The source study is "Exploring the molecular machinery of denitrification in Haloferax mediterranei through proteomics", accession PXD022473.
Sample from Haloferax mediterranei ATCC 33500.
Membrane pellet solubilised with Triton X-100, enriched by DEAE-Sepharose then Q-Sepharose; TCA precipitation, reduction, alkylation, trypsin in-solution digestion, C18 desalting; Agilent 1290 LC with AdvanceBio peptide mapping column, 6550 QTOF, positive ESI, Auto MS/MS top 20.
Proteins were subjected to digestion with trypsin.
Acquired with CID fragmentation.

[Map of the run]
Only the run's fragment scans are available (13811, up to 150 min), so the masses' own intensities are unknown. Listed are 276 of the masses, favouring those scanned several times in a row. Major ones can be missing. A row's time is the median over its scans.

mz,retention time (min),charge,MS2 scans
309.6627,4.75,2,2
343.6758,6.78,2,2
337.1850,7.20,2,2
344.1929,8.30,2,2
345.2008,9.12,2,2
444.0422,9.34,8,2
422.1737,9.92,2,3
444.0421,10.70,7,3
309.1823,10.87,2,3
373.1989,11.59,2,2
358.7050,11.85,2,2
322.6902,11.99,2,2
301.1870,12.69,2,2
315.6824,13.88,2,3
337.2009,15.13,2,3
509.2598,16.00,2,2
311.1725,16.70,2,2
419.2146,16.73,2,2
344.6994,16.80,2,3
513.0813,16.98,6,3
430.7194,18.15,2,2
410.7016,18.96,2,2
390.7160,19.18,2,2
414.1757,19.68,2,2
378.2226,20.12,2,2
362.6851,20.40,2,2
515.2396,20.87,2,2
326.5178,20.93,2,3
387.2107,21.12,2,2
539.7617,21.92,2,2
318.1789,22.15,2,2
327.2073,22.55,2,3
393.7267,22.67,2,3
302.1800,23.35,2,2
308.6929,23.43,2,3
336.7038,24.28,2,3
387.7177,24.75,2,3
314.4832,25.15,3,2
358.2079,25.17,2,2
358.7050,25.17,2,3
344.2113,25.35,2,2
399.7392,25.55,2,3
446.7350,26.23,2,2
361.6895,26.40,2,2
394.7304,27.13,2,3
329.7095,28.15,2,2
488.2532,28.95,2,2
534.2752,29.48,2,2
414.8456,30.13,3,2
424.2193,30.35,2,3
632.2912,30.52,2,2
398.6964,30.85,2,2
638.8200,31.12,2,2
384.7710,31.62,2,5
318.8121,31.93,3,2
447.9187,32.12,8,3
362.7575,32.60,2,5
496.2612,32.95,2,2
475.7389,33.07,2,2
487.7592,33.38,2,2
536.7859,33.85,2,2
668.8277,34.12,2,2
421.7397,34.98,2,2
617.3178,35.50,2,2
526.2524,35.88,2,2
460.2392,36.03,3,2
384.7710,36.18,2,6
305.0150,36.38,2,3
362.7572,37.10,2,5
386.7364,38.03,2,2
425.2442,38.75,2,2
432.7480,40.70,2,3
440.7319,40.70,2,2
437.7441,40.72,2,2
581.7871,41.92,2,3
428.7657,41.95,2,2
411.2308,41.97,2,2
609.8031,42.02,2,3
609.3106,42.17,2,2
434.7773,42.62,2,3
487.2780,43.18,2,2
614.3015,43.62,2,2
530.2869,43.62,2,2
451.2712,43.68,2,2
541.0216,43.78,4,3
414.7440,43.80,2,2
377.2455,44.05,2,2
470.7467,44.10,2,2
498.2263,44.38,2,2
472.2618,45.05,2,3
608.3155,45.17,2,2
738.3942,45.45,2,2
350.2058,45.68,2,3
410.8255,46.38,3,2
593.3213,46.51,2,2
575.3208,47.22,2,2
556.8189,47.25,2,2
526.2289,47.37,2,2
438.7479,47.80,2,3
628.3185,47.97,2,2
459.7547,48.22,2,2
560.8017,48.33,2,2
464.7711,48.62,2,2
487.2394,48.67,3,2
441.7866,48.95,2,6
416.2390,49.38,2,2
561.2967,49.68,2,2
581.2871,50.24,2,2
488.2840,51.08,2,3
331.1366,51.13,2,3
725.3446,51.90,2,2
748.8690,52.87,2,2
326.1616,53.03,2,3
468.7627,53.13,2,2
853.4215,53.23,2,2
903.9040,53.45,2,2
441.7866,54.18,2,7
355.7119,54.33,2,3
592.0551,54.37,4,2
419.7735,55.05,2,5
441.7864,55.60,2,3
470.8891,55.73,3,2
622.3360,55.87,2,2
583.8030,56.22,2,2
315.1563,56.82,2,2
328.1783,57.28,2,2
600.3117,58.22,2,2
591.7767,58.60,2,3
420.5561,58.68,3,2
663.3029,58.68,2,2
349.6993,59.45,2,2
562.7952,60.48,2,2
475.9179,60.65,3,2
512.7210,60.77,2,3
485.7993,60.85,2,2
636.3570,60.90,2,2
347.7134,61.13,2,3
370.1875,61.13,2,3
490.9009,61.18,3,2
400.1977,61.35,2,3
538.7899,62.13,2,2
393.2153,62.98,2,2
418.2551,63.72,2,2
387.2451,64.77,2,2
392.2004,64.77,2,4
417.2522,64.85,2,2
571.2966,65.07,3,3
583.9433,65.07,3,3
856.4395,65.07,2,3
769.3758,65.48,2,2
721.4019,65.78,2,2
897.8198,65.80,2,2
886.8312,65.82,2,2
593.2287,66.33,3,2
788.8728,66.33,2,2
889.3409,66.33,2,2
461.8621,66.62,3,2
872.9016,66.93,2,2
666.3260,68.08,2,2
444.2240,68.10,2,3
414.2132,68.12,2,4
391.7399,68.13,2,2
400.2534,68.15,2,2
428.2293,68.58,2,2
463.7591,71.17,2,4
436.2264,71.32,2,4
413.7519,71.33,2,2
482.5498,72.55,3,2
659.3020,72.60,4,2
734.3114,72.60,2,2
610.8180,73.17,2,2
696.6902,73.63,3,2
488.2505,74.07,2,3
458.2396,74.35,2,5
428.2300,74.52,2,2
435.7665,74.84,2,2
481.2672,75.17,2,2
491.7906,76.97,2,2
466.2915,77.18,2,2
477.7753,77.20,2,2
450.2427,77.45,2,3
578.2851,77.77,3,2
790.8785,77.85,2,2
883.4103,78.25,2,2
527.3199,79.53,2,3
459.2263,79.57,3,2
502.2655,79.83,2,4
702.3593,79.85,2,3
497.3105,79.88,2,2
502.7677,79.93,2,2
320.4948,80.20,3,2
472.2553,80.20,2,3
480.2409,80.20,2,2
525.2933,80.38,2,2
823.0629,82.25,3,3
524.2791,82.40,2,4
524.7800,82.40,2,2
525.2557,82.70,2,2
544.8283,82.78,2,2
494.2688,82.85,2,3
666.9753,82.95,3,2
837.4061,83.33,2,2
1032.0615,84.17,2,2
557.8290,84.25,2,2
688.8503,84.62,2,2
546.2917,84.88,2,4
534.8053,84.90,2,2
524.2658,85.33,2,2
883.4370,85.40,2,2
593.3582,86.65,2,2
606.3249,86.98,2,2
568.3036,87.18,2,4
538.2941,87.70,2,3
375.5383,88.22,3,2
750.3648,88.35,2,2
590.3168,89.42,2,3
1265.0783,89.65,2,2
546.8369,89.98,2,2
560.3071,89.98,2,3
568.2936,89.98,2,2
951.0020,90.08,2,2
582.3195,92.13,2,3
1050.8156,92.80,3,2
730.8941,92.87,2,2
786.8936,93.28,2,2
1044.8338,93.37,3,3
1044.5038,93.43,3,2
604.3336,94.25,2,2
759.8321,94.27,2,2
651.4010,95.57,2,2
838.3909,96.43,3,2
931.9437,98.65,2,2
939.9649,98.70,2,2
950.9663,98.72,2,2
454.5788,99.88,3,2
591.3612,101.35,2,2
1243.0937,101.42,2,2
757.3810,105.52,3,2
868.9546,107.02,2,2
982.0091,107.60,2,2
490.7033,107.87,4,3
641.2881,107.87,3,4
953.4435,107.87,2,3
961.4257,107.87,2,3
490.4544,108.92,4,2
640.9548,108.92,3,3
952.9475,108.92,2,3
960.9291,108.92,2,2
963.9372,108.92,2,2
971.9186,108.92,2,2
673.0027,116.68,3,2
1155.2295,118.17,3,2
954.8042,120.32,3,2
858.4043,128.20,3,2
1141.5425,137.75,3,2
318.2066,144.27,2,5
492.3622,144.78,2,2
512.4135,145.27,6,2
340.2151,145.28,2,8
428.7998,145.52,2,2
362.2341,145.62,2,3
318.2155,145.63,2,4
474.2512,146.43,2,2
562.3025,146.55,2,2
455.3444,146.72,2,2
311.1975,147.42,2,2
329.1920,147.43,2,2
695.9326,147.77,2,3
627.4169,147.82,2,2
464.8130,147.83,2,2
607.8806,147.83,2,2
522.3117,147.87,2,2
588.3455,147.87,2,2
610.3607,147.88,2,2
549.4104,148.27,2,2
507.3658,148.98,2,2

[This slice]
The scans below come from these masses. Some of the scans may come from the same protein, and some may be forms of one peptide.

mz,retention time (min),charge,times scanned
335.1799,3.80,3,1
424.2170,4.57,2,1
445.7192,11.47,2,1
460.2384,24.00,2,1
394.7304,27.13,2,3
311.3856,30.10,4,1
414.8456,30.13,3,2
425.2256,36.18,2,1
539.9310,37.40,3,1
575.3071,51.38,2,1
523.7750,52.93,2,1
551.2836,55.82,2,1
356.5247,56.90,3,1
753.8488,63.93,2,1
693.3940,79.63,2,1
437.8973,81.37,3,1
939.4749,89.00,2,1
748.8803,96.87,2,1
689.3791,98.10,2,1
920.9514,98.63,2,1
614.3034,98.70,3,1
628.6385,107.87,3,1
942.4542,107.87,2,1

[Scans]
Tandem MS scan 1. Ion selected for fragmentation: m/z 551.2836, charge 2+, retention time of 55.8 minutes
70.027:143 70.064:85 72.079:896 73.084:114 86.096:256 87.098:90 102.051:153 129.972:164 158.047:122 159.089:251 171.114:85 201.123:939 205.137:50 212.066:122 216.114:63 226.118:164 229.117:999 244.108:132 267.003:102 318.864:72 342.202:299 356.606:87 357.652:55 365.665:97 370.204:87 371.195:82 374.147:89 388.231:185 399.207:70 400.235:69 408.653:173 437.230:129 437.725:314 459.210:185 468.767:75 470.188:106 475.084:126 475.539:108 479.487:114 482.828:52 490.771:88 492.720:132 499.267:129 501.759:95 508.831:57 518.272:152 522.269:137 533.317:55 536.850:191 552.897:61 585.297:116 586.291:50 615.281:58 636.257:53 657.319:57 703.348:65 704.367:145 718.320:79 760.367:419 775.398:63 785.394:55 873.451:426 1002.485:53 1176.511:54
Peak assignments: 72.079 is imm V, 73.084 is imm V+i, 86.096 is imm L/I, 159.089 is imm W, 201.123 is a(2), 229.117 is b(2), 244.108 is internal GW, 342.202 is b(3), 371.195 is y(3)-17, 388.231 is y(3), 437.230 is y(7)^2, 499.267 is y(4)-18, 501.759 is y(8)^2, 585.297 is b(5), 703.348 is y(5), 760.367 is y(6), 873.451 is y(7), 1002.485 is y(8)
Candidate: VELGWEVNR (prob. 0.90)

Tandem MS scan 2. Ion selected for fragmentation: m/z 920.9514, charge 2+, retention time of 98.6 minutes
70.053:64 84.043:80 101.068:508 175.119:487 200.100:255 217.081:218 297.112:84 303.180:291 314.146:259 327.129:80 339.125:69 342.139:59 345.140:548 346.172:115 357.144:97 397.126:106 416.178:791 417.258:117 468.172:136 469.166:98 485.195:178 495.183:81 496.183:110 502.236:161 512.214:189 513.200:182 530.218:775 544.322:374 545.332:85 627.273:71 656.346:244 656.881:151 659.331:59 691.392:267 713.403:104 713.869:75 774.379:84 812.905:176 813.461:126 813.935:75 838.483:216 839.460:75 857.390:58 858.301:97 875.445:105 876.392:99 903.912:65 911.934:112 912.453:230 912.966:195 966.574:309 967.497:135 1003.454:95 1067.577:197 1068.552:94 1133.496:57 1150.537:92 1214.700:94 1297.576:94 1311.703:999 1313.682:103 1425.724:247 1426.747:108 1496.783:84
Peak assignments: 84.043 is imm E-18, 175.119 is y(1), 217.081 is b(2), 303.180 is y(2), 314.146 is internal QAN, 327.129 is b(3)-18, 345.140 is b(3), 416.178 is b(4), 512.214 is b(5)-18, 513.200 is b(5)-17, 530.218 is b(5), 544.322 is y(4), 627.273 is b(6), 656.346 is y(10)^2, 691.392 is y(5), 812.905 is y(13)^2, 857.390 is b(8)-18, 911.934 is parent-18^2, 912.453 is parent-17^2, 1003.454 is b(9), 1067.577 is y(8), 1133.496 is b(10)-17, 1150.537 is b(10), 1297.576 is b(11), 1311.703 is y(10), 1425.724 is y(11), 1496.783 is y(12)
Candidate: SEQANPFTQFFQLQR (prob. 0.99)

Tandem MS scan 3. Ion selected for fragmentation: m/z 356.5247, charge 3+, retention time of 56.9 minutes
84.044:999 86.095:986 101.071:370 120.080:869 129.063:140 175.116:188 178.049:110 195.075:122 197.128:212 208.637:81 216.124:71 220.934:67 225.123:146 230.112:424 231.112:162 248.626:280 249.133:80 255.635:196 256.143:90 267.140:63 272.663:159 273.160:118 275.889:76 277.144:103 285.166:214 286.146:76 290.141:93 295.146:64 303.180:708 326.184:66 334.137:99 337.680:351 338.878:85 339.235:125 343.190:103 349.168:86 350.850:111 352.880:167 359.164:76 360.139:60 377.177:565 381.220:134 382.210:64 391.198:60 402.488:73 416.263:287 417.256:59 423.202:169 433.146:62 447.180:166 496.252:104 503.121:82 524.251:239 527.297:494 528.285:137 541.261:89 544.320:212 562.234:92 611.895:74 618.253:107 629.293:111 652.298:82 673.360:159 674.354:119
Relative to scan 2, this peptide measures about 773.34 Da lighter. Recurring here: scan 2's y(1), y(2) and y(4). Moved by the same mass: that scan's b(9) to 230.112 (b(2) here), b(11) to 524.251 (b(4) here).
Peak assignments: 84.044 is imm Q-17, 86.095 is imm L/I, 101.071 is imm Q, 120.080 is imm F, 175.116 is y(1), 208.637 is y(3)^2, 230.112 is b(2), 272.663 is y(4)^2, 285.166 is y(2)-18, 286.146 is y(2)-17, 303.180 is y(2), 337.680 is y(5)-17^2, 350.850 is parent-17^3, 377.177 is b(3), 416.263 is y(3), 423.202 is internal QFF, 496.252 is a(4), 524.251 is b(4), 527.297 is y(4)-17, 544.320 is y(4), 652.298 is b(5), 674.354 is y(5)-17
Candidate: TQFFQLQR (prob. 0.98)

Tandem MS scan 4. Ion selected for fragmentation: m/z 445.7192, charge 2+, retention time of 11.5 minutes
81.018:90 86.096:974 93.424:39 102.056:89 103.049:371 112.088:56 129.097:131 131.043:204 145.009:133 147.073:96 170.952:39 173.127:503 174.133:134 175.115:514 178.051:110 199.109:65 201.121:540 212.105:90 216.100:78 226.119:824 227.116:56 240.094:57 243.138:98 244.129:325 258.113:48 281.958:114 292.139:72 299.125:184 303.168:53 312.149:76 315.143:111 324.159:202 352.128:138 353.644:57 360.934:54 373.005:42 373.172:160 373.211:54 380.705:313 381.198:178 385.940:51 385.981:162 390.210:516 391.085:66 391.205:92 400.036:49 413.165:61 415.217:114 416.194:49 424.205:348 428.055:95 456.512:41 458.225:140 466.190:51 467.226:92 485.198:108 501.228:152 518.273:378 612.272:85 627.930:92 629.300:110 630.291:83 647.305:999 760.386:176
Peak assignments: 86.096 is imm L/I, 102.056 is imm E, 103.049 is a(1), 112.088 is imm R-17, 131.043 is b(1), 216.100 is internal QS, 226.119 is b(2)-18, 244.129 is b(2), 324.159 is y(5)^2, 373.172 is b(3), 380.705 is y(6)^2, 390.210 is y(3), 458.225 is internal IEQS, 501.228 is b(4), 518.273 is y(4), 629.300 is y(5)-18, 630.291 is y(5)-17, 647.305 is y(5), 760.386 is y(6)
Candidate: (+43.01)-SIEQSQR (prob. 0.85)

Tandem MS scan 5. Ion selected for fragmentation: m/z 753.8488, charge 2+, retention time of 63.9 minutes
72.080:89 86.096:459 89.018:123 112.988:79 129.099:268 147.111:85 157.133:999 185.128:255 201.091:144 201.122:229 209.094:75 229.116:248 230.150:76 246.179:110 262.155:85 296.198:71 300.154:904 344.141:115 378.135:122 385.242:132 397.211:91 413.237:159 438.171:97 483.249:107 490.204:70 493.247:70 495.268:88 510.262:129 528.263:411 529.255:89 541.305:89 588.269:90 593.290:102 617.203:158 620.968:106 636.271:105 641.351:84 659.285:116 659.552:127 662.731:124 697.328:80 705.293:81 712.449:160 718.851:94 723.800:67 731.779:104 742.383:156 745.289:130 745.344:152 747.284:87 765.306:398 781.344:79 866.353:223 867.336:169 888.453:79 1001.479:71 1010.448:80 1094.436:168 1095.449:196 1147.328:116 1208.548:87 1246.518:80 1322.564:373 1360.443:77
Peak assignments: 86.096 is imm L/I, 147.111 is y(1), 157.133 is a(2), 185.128 is b(2), 201.122 is internal LD-28, 229.116 is internal LD, 300.154 is b(3), 344.141 is internal DLD, 385.242 is a(4), 413.237 is b(4), 490.204 is y(4)-17, 510.262 is b(5)-18, 528.263 is b(5), 636.271 is y(5), 641.351 is b(6), 742.383 is b(7), 745.344 is parent-17^2, 747.284 is y(6)-18, 765.306 is y(6), 866.353 is y(7), 1322.564 is y(11)
Candidate: ALDLDLTEEDMNK (prob. 0.99)

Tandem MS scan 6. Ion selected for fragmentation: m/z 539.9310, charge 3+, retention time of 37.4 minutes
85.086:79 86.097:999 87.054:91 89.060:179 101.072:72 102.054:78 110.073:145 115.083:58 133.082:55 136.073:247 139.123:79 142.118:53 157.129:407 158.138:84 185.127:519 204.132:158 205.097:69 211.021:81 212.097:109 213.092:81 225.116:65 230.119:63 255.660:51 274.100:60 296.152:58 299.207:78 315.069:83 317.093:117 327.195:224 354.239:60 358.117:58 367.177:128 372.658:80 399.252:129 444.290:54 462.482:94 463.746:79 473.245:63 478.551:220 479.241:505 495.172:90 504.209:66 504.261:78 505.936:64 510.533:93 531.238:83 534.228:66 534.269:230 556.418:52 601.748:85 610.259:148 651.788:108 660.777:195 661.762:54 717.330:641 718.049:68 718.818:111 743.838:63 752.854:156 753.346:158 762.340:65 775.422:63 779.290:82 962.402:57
Peak assignments: 86.097 is imm L/I, 102.054 is imm E, 110.073 is imm H, 136.073 is imm Y, 157.129 is a(2), 185.127 is b(2), 204.132 is y(2), 399.252 is b(4), 478.551 is y(12)^3, 504.261 is y(4), 601.748 is y(10)-17^2, 610.259 is y(10)^2, 651.788 is y(11)-18^2, 660.777 is y(11)^2, 717.330 is y(12)^2, 743.838 is y(13)-18^2, 752.854 is y(13)^2, 762.340 is y(6), 962.402 is y(8)
Candidate: LALTQEEAEEYHGK (prob. 0.99)

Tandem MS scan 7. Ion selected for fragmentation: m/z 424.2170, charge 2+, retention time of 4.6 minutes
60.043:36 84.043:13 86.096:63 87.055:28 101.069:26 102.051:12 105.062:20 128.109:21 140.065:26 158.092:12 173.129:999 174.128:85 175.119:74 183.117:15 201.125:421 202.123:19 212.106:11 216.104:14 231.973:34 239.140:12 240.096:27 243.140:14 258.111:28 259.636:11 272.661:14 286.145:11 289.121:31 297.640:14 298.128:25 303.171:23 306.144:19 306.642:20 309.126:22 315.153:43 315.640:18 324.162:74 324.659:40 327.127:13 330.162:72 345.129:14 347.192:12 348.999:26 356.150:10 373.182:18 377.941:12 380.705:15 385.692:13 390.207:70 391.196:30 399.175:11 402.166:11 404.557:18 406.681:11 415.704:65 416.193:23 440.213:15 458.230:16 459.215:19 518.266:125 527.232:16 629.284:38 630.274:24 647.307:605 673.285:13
Relative to scan 4, the neutral mass is about 43.00 Da lighter. Recurring here: scan 4's y(3), y(4), y(5), y(5)^2 and y(6)^2. Shifted by that mass: scan 4's b(2) to 201.125, b(3) to 330.162, b(4) to 458.230.
Peak assignments: 84.043 is imm E-18, 86.096 is imm L/I, 101.069 is imm Q, 158.092 is y(1)-17, 173.129 is a(2), 175.119 is y(1), 201.125 is b(2), 259.636 is y(4)^2, 315.153 is y(5)-18^2, 315.640 is y(5)-17^2, 324.162 is y(5)^2, 330.162 is b(3), 373.182 is y(3)-17, 380.705 is y(6)^2, 390.207 is y(3), 415.704 is parent-17^2, 440.213 is b(4)-18, 458.230 is b(4), 518.266 is y(4), 630.274 is y(5)-17, 647.307 is y(5)
Candidate: SIEQSQR (prob. 0.98)

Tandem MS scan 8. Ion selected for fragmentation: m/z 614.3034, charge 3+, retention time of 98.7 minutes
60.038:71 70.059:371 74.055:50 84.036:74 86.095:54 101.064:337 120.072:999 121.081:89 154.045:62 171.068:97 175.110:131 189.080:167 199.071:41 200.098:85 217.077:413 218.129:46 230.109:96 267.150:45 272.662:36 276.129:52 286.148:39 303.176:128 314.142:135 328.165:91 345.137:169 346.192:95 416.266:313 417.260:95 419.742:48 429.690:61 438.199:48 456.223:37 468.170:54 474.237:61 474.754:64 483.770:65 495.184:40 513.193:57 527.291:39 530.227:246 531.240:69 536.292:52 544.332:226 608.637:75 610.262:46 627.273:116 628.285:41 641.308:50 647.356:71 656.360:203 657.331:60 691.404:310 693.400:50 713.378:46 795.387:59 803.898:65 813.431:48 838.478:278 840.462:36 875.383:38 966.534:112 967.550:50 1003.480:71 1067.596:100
Same neutral mass as scan 2, at another charge and at about the same time. Shared peaks include scan 2's b(3), b(5), b(6) and y(2).
Peak assignments: 86.095 is imm L/I, 199.071 is b(2)-18, 272.662 is y(4)^2, 286.148 is y(2)-17, 303.176 is y(2), 345.137 is b(3), 346.192 is y(5)^2, 416.266 is y(3), 474.237 is internal PFTQ, 483.770 is y(7)^2, 513.193 is b(5)-17, 527.291 is y(4)-17, 530.227 is b(5), 608.637 is parent-17^3, 627.273 is b(6), 713.378 is y(11)^2, 803.898 is y(13)-18^2, 875.383 is b(8), 966.534 is y(7)
Candidate: SEQANPFTQFFQLQR (prob. 0.99)

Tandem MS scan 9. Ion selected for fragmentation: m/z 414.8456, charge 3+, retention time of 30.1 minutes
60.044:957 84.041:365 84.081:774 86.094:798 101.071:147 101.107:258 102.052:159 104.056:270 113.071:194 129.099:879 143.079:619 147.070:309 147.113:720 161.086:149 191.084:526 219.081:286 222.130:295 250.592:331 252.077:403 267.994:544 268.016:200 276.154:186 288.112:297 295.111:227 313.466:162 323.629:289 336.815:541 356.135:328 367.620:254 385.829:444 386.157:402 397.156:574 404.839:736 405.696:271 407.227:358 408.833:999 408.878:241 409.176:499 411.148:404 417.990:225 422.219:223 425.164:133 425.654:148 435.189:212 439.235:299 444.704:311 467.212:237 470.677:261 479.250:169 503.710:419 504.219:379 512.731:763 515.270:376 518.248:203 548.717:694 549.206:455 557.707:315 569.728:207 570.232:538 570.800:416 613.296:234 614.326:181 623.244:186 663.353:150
Peak assignments: none
Candidate: not identified

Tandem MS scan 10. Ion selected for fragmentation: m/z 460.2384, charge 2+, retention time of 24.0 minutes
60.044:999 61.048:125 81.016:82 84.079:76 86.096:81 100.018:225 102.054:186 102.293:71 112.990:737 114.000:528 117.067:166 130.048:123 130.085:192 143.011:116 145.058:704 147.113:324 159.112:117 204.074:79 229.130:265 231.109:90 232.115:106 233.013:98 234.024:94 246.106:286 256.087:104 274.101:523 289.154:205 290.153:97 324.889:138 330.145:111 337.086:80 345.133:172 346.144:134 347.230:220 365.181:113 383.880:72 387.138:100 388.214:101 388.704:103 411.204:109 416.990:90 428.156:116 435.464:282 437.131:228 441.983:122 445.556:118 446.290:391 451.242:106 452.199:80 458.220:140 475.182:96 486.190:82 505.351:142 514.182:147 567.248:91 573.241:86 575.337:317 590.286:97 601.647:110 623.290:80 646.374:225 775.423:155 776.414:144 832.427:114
Peak assignments: 60.044 is a(1), 61.048 is a(1)+i, 86.096 is imm L/I, 102.054 is imm E, 117.067 is a(2), 130.085 is y(1)-17, 145.058 is b(2), 147.113 is y(1), 246.106 is a(3), 256.087 is b(3)-18, 274.101 is b(3), 345.133 is b(4), 347.230 is y(3), 388.214 is y(7)^2, 446.290 is y(4), 451.242 is parent-18^2, 573.241 is b(6), 575.337 is y(5), 646.374 is y(6), 775.423 is y(7), 832.427 is y(8)
Candidate: SGEAEVSLK (prob. 0.99)

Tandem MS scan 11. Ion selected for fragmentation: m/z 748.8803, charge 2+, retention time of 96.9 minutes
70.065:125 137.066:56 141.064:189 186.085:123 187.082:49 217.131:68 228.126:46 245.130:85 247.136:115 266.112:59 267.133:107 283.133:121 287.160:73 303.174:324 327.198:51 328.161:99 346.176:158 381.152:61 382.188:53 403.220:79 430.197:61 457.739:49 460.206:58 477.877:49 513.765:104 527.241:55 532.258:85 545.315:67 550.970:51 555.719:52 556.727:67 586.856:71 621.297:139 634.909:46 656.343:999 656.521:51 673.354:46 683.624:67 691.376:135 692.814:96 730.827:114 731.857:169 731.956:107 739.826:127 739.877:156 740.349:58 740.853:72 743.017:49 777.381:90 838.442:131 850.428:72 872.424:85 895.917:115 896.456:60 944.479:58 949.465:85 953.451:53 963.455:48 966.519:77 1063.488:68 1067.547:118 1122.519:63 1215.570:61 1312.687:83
Relative to scan 2, the neutral mass is about 344.14 Da lighter. Shared peaks include that scan's y(2), y(5) and y(10)^2. Shifted by that mass: that scan's b(6) to 283.133 (b(3) here), b(11) to 953.451 (b(8) here).
Peak assignments: 70.065 is imm P, 186.085 is b(2), 266.112 is b(3)-17, 283.133 is b(3), 303.174 is y(2), 430.197 is b(4), 621.297 is internal PFTQF, 656.343 is y(10)^2, 691.376 is y(5), 739.877 is parent-18^2, 838.442 is y(6), 949.465 is y(7)-17, 953.451 is b(8), 966.519 is y(7), 1063.488 is b(9)-18, 1067.547 is y(8)
Candidate: ANPFTQFFQLQR (prob. 0.99)

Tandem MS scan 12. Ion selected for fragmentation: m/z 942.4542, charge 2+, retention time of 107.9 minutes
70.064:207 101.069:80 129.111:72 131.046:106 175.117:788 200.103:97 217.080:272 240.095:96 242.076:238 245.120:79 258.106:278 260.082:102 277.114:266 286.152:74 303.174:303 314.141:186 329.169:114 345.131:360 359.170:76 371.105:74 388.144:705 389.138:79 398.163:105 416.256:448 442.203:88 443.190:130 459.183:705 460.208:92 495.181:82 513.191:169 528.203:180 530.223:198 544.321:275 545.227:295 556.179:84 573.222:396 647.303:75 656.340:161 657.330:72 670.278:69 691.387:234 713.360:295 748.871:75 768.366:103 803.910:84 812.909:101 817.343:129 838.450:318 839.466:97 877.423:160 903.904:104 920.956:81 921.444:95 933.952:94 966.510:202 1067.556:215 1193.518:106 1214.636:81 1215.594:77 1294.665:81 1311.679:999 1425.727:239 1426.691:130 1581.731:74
Against scan 8, this peptide measures about 43.01 Da heavier. The peaks in common include that scan's y(2) and y(3). Shifted by that mass: that scan's b(3) to 388.144, b(5) to 573.222, b(6) to 670.278.
Peak assignments: 70.064 is imm P, 101.069 is imm Q, 129.111 is imm R, 131.046 is b(1), 175.117 is y(1), 200.103 is internal QA, 240.095 is internal EQ-18, 242.076 is b(2)-18, 258.106 is internal EQ, 260.082 is b(2), 286.152 is y(2)-17, 303.174 is y(2), 314.141 is internal QAN, 359.170 is internal NPF, 388.144 is b(3), 416.256 is y(3), 459.183 is b(4), 544.321 is y(4), 545.227 is a(5), 573.222 is b(5), 656.340 is y(10)^2, 670.278 is b(6), 691.387 is y(5), 713.360 is y(11)^2, 748.871 is y(12)^2, 768.366 is internal PFTQFF, 803.910 is y(13)-18^2, 812.909 is y(13)^2, 817.343 is b(7), 838.450 is y(6), 877.423 is y(14)^2, 933.952 is parent-17^2, 966.510 is y(7), 1067.556 is y(8), 1193.518 is b(10), 1214.636 is y(9), 1294.665 is y(10)-17, 1311.679 is y(10), 1425.727 is y(11), 1581.731 is b(13)
Candidate: (+43.01)-SEQANPFTQFFQLQR (prob. 0.90)

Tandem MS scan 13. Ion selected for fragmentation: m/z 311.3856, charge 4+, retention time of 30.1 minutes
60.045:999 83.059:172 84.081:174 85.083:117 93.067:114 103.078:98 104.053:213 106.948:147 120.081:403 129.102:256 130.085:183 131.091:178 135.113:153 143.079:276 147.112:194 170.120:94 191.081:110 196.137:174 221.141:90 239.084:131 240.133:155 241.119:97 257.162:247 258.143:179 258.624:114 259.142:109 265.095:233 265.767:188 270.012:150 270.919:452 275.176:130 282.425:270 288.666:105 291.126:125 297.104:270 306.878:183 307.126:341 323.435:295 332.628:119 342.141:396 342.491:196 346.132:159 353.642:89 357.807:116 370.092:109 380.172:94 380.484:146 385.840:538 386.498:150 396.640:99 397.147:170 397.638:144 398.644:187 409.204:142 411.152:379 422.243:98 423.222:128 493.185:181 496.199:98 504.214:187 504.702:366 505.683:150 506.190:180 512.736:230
Peak assignments: 60.045 is a(1), 84.081 is imm K-17, 104.053 is imm M, 120.081 is imm F, 129.102 is y(1)-18, 130.085 is y(1)-17, 147.112 is y(1), 257.162 is y(2)-18, 258.143 is y(2)-17, 275.176 is y(2), 307.126 is parent-17^4, 380.172 is y(6)^2, 385.840 is y(9)^3, 411.152 is b(7)^2, 422.243 is y(3), 504.214 is y(8)-17^2, 512.736 is y(8)^2
Candidate: SMHQGIEFQK with a calcium ion in place of two protons (+37.947 Da); the site is not settled (prob. 0.90)

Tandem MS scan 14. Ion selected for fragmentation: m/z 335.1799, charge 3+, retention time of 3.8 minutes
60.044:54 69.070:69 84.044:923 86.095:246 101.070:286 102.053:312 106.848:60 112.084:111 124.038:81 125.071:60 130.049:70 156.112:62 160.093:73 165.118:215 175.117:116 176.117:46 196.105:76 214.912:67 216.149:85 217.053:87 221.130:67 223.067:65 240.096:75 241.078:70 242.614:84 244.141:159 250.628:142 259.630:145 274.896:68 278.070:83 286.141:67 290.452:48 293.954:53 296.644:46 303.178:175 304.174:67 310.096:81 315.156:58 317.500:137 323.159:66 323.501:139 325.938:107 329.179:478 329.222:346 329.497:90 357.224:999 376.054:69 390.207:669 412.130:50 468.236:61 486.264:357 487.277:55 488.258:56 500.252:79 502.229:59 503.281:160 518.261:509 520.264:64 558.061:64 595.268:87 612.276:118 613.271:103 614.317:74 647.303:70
Against scan 7, this peptide measures about 156.10 Da heavier. Shared peaks include scan 7's y(1), y(3), y(4) and y(5). Moved by the same mass: scan 7's b(2) to 357.224 (b(3) here), b(3) to 486.264 (b(4) here), b(4) to 614.317 (b(5) here).
Peak assignments: 60.044 is imm S, 84.044 is imm E-18, 86.095 is imm L/I, 101.070 is imm Q, 102.053 is imm E, 175.117 is y(1), 216.149 is a(2), 244.141 is b(2), 250.628 is y(4)-18^2, 303.178 is y(2), 315.156 is y(5)-18^2, 329.179 is parent-18^3, 329.222 is a(3), 329.497 is parent-17^3, 357.224 is b(3), 390.207 is y(3), 486.264 is b(4), 500.252 is y(4)-18, 518.261 is y(4), 614.317 is b(5), 647.303 is y(5)
Candidate: RSIEQSQR (prob. 0.99)

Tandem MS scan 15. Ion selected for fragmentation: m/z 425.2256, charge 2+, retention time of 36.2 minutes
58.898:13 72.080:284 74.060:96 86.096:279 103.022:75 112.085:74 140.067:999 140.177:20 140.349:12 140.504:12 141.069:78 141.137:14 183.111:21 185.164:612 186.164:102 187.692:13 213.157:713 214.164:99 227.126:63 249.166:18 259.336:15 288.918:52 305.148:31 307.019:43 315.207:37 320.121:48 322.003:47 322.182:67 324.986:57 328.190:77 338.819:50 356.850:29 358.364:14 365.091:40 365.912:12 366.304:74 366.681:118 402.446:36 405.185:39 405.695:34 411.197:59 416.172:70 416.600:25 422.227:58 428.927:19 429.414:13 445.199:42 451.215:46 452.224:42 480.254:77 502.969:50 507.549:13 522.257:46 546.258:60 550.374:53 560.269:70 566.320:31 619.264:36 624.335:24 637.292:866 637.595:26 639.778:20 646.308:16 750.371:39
Peak assignments: 72.080 is imm V, 86.096 is imm L/I, 112.085 is imm R-17, 185.164 is a(2), 213.157 is b(2), 322.182 is y(2), 328.190 is b(3), 366.681 is y(6)-18^2, 522.257 is y(4), 637.292 is y(5), 750.371 is y(6)
Candidate: VIDAEFR (prob. 0.75)

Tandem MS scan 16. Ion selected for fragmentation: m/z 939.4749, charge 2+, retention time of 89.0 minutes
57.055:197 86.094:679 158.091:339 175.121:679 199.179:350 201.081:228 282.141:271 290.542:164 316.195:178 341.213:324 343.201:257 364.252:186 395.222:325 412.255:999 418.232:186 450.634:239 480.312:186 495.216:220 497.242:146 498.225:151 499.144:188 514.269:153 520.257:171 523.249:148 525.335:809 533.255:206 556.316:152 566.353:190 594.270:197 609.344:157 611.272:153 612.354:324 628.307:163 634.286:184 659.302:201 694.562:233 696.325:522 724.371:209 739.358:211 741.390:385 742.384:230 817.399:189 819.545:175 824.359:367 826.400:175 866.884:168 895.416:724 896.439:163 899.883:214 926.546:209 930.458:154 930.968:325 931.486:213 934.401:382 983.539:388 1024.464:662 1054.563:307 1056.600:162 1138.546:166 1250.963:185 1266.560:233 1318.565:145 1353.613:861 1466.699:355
Peak assignments: 86.094 is imm L/I, 158.091 is y(1)-17, 175.121 is y(1), 199.179 is a(2), 341.213 is b(3), 343.201 is y(3)-18, 395.222 is b(4)-17, 412.255 is b(4), 418.232 is y(4), 525.335 is b(5), 533.255 is y(5), 612.354 is b(6), 696.325 is y(6), 724.371 is b(7)-17, 817.399 is y(15)-18^2, 826.400 is y(15)^2, 895.416 is y(8), 930.458 is parent-18^2, 930.968 is parent-17^2, 983.539 is b(9), 1024.464 is y(9), 1054.563 is b(10), 1266.560 is y(11), 1353.613 is y(12), 1466.699 is y(13)
Candidate: LINALSELEAQYDGSVR (prob. 0.90)

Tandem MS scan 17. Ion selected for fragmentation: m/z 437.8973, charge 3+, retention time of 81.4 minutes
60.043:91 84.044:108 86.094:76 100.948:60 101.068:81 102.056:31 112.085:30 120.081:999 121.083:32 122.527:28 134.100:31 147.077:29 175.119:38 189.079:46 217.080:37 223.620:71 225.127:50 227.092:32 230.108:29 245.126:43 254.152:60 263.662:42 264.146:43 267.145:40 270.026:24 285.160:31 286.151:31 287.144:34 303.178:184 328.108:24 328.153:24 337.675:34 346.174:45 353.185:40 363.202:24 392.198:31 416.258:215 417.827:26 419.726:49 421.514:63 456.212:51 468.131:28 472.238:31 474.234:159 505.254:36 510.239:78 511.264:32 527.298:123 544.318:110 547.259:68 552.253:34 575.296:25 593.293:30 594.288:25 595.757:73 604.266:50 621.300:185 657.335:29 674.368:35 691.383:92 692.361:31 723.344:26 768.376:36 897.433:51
Against scan 11, this peptide measures about 185.08 Da lighter. Shared peaks include scan 11's y(2) and y(5). Moved by the same mass: that scan's b(4) to 245.126 (b(2) here), b(8) to 768.376 (b(6) here).
Peak assignments: 84.044 is imm Q-17, 86.094 is imm L/I, 112.085 is imm R-17, 120.081 is imm F, 121.083 is imm F+i, 175.119 is y(1), 245.126 is b(2), 264.146 is y(4)-17^2, 286.151 is y(2)-17, 303.178 is y(2), 346.174 is b(3), 416.258 is y(3), 419.726 is y(6)^2, 474.234 is b(4), 527.298 is y(4)-17, 544.318 is y(4), 604.266 is b(5)-17, 621.300 is b(5), 674.368 is y(5)-17, 691.383 is y(5), 768.376 is b(6)
Candidate: PFTQFFQLQR (prob. 0.99)

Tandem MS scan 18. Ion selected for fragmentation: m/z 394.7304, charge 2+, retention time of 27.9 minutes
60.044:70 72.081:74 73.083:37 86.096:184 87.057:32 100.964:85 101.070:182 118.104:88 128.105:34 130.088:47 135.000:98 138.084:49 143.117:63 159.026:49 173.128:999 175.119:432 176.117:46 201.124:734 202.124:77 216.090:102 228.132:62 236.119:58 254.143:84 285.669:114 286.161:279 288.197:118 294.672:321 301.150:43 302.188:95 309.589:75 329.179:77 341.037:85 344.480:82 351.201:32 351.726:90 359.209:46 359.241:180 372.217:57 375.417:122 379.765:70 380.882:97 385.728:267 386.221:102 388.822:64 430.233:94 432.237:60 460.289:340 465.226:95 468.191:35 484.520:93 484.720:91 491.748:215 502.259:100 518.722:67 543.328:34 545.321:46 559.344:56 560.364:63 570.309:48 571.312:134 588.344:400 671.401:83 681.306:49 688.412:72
Peak assignments: 60.044 is a(1), 86.096 is imm L/I, 101.070 is imm Q, 173.128 is a(2), 175.119 is y(1), 201.124 is b(2), 285.669 is y(5)-18^2, 286.161 is y(5)-17^2, 294.672 is y(5)^2, 301.150 is internal QTA, 329.179 is b(3), 359.241 is y(3), 385.728 is parent-18^2, 386.221 is parent-17^2, 430.233 is b(4), 460.289 is y(4), 571.312 is y(5)-17, 588.344 is y(5)
Candidate: SLQTALR (prob. 0.80)

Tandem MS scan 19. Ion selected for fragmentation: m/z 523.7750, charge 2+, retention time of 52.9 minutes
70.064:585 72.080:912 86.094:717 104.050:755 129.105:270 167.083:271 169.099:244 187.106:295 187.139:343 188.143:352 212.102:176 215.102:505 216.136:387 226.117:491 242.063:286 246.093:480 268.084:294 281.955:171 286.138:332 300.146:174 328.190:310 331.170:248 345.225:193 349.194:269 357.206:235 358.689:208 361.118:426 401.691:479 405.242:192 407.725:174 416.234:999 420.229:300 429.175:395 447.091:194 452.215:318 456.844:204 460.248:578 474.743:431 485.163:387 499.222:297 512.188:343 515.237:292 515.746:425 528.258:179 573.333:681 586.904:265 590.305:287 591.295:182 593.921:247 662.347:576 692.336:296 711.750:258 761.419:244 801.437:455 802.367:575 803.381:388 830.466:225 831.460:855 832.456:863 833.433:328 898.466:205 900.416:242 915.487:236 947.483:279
Peak assignments: 72.080 is imm V, 86.094 is imm L/I, 104.050 is imm M, 187.106 is a(2), 215.102 is b(2), 286.138 is b(3), 349.194 is y(3), 407.725 is y(8)-18^2, 420.229 is y(4), 662.347 is y(6), 761.419 is y(7), 832.456 is y(8), 947.483 is y(9)
Candidate: VDAVELAAMK (prob. 0.70)
Likely also present: MNDLIDVAR (2+), giving 345.225 is y(3), 361.118 is b(3), 460.248 is y(4), 573.333 is y(5), 915.487 is y(8)

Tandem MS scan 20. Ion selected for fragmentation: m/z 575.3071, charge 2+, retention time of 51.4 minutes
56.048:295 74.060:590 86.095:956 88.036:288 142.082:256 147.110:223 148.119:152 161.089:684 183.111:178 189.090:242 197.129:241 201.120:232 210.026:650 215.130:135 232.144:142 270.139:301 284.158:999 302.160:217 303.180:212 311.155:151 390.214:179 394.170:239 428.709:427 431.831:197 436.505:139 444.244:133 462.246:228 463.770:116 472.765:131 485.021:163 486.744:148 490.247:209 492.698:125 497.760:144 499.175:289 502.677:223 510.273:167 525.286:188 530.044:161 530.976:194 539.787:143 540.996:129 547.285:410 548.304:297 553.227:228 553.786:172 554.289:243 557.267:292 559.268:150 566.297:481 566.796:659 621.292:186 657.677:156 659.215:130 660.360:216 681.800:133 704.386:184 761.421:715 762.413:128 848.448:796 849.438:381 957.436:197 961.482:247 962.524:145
Peak assignments: 74.060 is a(1), 86.095 is imm L/I, 161.089 is a(2), 189.090 is b(2), 232.144 is y(2), 284.158 is b(3)-18, 472.765 is y(9)-17^2, 490.247 is b(5), 547.285 is y(5), 566.297 is parent-18^2, 566.796 is parent-17^2, 660.360 is y(6), 704.386 is b(7), 761.421 is y(7), 848.448 is y(8)
Candidate: TSLSTLTDVGR (prob. 0.99)

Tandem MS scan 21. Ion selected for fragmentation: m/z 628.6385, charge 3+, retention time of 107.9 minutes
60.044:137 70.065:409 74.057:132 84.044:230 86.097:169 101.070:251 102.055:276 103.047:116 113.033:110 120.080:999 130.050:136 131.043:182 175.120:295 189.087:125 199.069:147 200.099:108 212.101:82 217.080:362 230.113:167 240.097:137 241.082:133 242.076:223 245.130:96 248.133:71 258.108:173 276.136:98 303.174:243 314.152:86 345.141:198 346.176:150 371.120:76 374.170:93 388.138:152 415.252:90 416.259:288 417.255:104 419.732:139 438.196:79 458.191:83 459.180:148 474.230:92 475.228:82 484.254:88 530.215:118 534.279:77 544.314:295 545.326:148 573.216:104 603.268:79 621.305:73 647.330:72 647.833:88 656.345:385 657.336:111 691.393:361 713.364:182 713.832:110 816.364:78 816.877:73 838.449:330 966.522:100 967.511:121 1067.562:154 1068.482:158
The same neutral mass as scan 12, in a different charge state and at about the same time. Shared peaks include scan 12's y(3), y(4), y(5), y(6), y(7), y(8), y(10)^2 and y(11)^2.
Peak assignments: 60.044 is imm S, 70.065 is imm P, 84.044 is imm E-18, 86.097 is imm L/I, 101.070 is imm Q, 102.055 is imm E, 120.080 is imm F, 131.043 is b(1), 175.120 is y(1), 212.101 is internal NP, 230.113 is internal TQ, 240.097 is internal EQ-18, 242.076 is b(2)-18, 258.108 is internal EQ, 303.174 is y(2), 346.176 is internal PFT, 371.120 is b(3)-17, 388.138 is b(3), 416.259 is y(3), 419.732 is y(6)^2, 459.180 is b(4), 474.230 is internal PFTQ, 534.279 is y(8)^2, 544.314 is y(4), 573.216 is b(5), 647.330 is y(10)-18^2, 647.833 is y(10)-17^2, 656.345 is y(10)^2, 691.393 is y(5), 713.364 is y(11)^2, 838.449 is y(6), 966.522 is y(7), 1067.562 is y(8)
Candidate: (+43.01)-SEQANPFTQFFQLQR (prob. 0.70)

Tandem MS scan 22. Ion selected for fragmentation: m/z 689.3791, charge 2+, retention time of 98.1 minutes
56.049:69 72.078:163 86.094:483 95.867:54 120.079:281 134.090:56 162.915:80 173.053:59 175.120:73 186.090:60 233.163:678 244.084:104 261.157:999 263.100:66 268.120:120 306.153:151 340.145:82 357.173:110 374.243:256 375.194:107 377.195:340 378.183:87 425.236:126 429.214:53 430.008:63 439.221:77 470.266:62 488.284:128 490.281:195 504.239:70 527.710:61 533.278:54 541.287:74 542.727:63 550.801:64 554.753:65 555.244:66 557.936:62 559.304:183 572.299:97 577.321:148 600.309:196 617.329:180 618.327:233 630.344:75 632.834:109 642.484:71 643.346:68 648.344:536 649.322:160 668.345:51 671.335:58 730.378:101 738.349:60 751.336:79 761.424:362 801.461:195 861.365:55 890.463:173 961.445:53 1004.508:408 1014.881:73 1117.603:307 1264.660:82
Peak assignments: 86.094 is imm L/I, 120.079 is imm F, 175.120 is y(1), 233.163 is a(2), 261.157 is b(2), 357.173 is internal INE, 374.243 is b(3), 377.195 is y(3), 488.284 is b(4), 490.281 is y(4), 504.239 is internal FINE, 550.801 is y(10)-17^2, 559.304 is y(10)^2, 577.321 is y(5), 600.309 is b(5)-17, 617.329 is b(5), 630.344 is y(6)-18, 632.834 is y(11)^2, 648.344 is y(6), 761.424 is y(7), 801.461 is b(7), 890.463 is y(8), 1004.508 is y(9), 1117.603 is y(10), 1264.660 is y(11)
Candidate: IFINEIASLAMR (prob. 0.99)

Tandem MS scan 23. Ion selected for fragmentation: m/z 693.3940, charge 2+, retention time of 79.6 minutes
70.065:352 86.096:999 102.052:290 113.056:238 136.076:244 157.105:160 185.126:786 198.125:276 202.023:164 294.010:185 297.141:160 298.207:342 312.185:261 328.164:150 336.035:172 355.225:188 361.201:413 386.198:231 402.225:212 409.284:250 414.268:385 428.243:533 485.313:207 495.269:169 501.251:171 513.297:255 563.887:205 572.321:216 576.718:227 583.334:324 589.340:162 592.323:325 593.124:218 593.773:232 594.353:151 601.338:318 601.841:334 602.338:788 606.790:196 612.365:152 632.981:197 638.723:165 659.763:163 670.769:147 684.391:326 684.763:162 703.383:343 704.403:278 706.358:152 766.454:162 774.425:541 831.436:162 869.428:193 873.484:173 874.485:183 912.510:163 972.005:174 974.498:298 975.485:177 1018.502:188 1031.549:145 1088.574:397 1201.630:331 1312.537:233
Peak assignments: 86.096 is imm L/I, 185.126 is b(2), 298.207 is b(3), 355.225 is b(4), 361.201 is y(2), 428.243 is y(8)-18^2, 513.297 is b(6), 592.323 is y(12)-18^2, 594.353 is b(7)-18, 601.338 is y(12)^2, 601.841 is y(12)^2+i, 602.338 is y(5), 612.365 is b(7), 684.391 is parent-18^2, 703.383 is y(6), 766.454 is b(9)-18, 774.425 is y(7), 873.484 is y(8), 874.485 is y(8)+i, 912.510 is b(11), 1031.549 is y(10), 1088.574 is y(11)
Candidate: ALLGGTVATGAIWR (prob. 0.99)

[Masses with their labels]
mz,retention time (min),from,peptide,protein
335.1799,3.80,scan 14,RSIEQSQR,phaP
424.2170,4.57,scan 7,SIEQSQR,phaP
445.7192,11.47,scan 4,(+43.01)-SIEQSQR,phaP
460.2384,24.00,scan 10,SGEAEVSLK,eif2G
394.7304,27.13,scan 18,SLQTALR (uncertain),"DUF7847 domain-containing protein (I3R3L8), if the peptide is right"
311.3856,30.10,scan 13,"SMHQGIEFQK and a calcium ion in place of two protons (+37.947 Da), position not fixed by the fragments",phaP
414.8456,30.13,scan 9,unassigned,-
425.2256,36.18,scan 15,VIDAEFR (uncertain),"rpoA', if the peptide is right"
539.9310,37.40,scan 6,LALTQEEAEEYHGK,rpoA'
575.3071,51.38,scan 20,TSLSTLTDVGR,DUF7847 domain-containing protein (I3R3L8)
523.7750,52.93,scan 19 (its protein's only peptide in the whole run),VDAVELAAMK (uncertain),"phosphoribosylglycinamide formyltransferase 1 (A0A059TQH8), if the peptide is right (rests on one peptide)"
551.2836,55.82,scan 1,VELGWEVNR,rpoA'
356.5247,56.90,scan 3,TQFFQLQR,phaP
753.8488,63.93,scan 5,ALDLDLTEEDMNK,rpoA'
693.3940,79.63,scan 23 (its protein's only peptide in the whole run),ALLGGTVATGAIWR,Uncharacterized protein (I3R574) (rests on one peptide)
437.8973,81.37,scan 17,PFTQFFQLQR,phaP
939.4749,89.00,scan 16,LINALSELEAQYDGSVR,rpoA'
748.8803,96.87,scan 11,ANPFTQFFQLQR,phaP
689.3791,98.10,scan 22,IFINEIASLAMR,rpoA'
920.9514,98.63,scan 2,SEQANPFTQFFQLQR,phaP
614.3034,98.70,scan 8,SEQANPFTQFFQLQR,phaP
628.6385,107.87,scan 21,(+43.01)-SEQANPFTQFFQLQR (uncertain),"phaP, if the peptide is right"
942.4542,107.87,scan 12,(+43.01)-SEQANPFTQFFQLQR,phaP

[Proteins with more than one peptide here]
- Scans 1, 5, 6, 16 and 22: 5 peptides of DNA-directed RNA polymerase subunit Rpo1N (rpoA', I3R1G2). These scans cover residues 107-120, 234-246, 472-480, 683-694 and 880-896 of its 976 residues. Scan 15 may belong here too.
- Scans 2, 3, 4, 7, 8, 11, 12, 13, 14 and 17: 7 peptides of PHA granule-associated protein PhaP (phaP, I3R9Z2). These scans cover residues 2-34 of its 154 residues. Scan 21 may belong here too.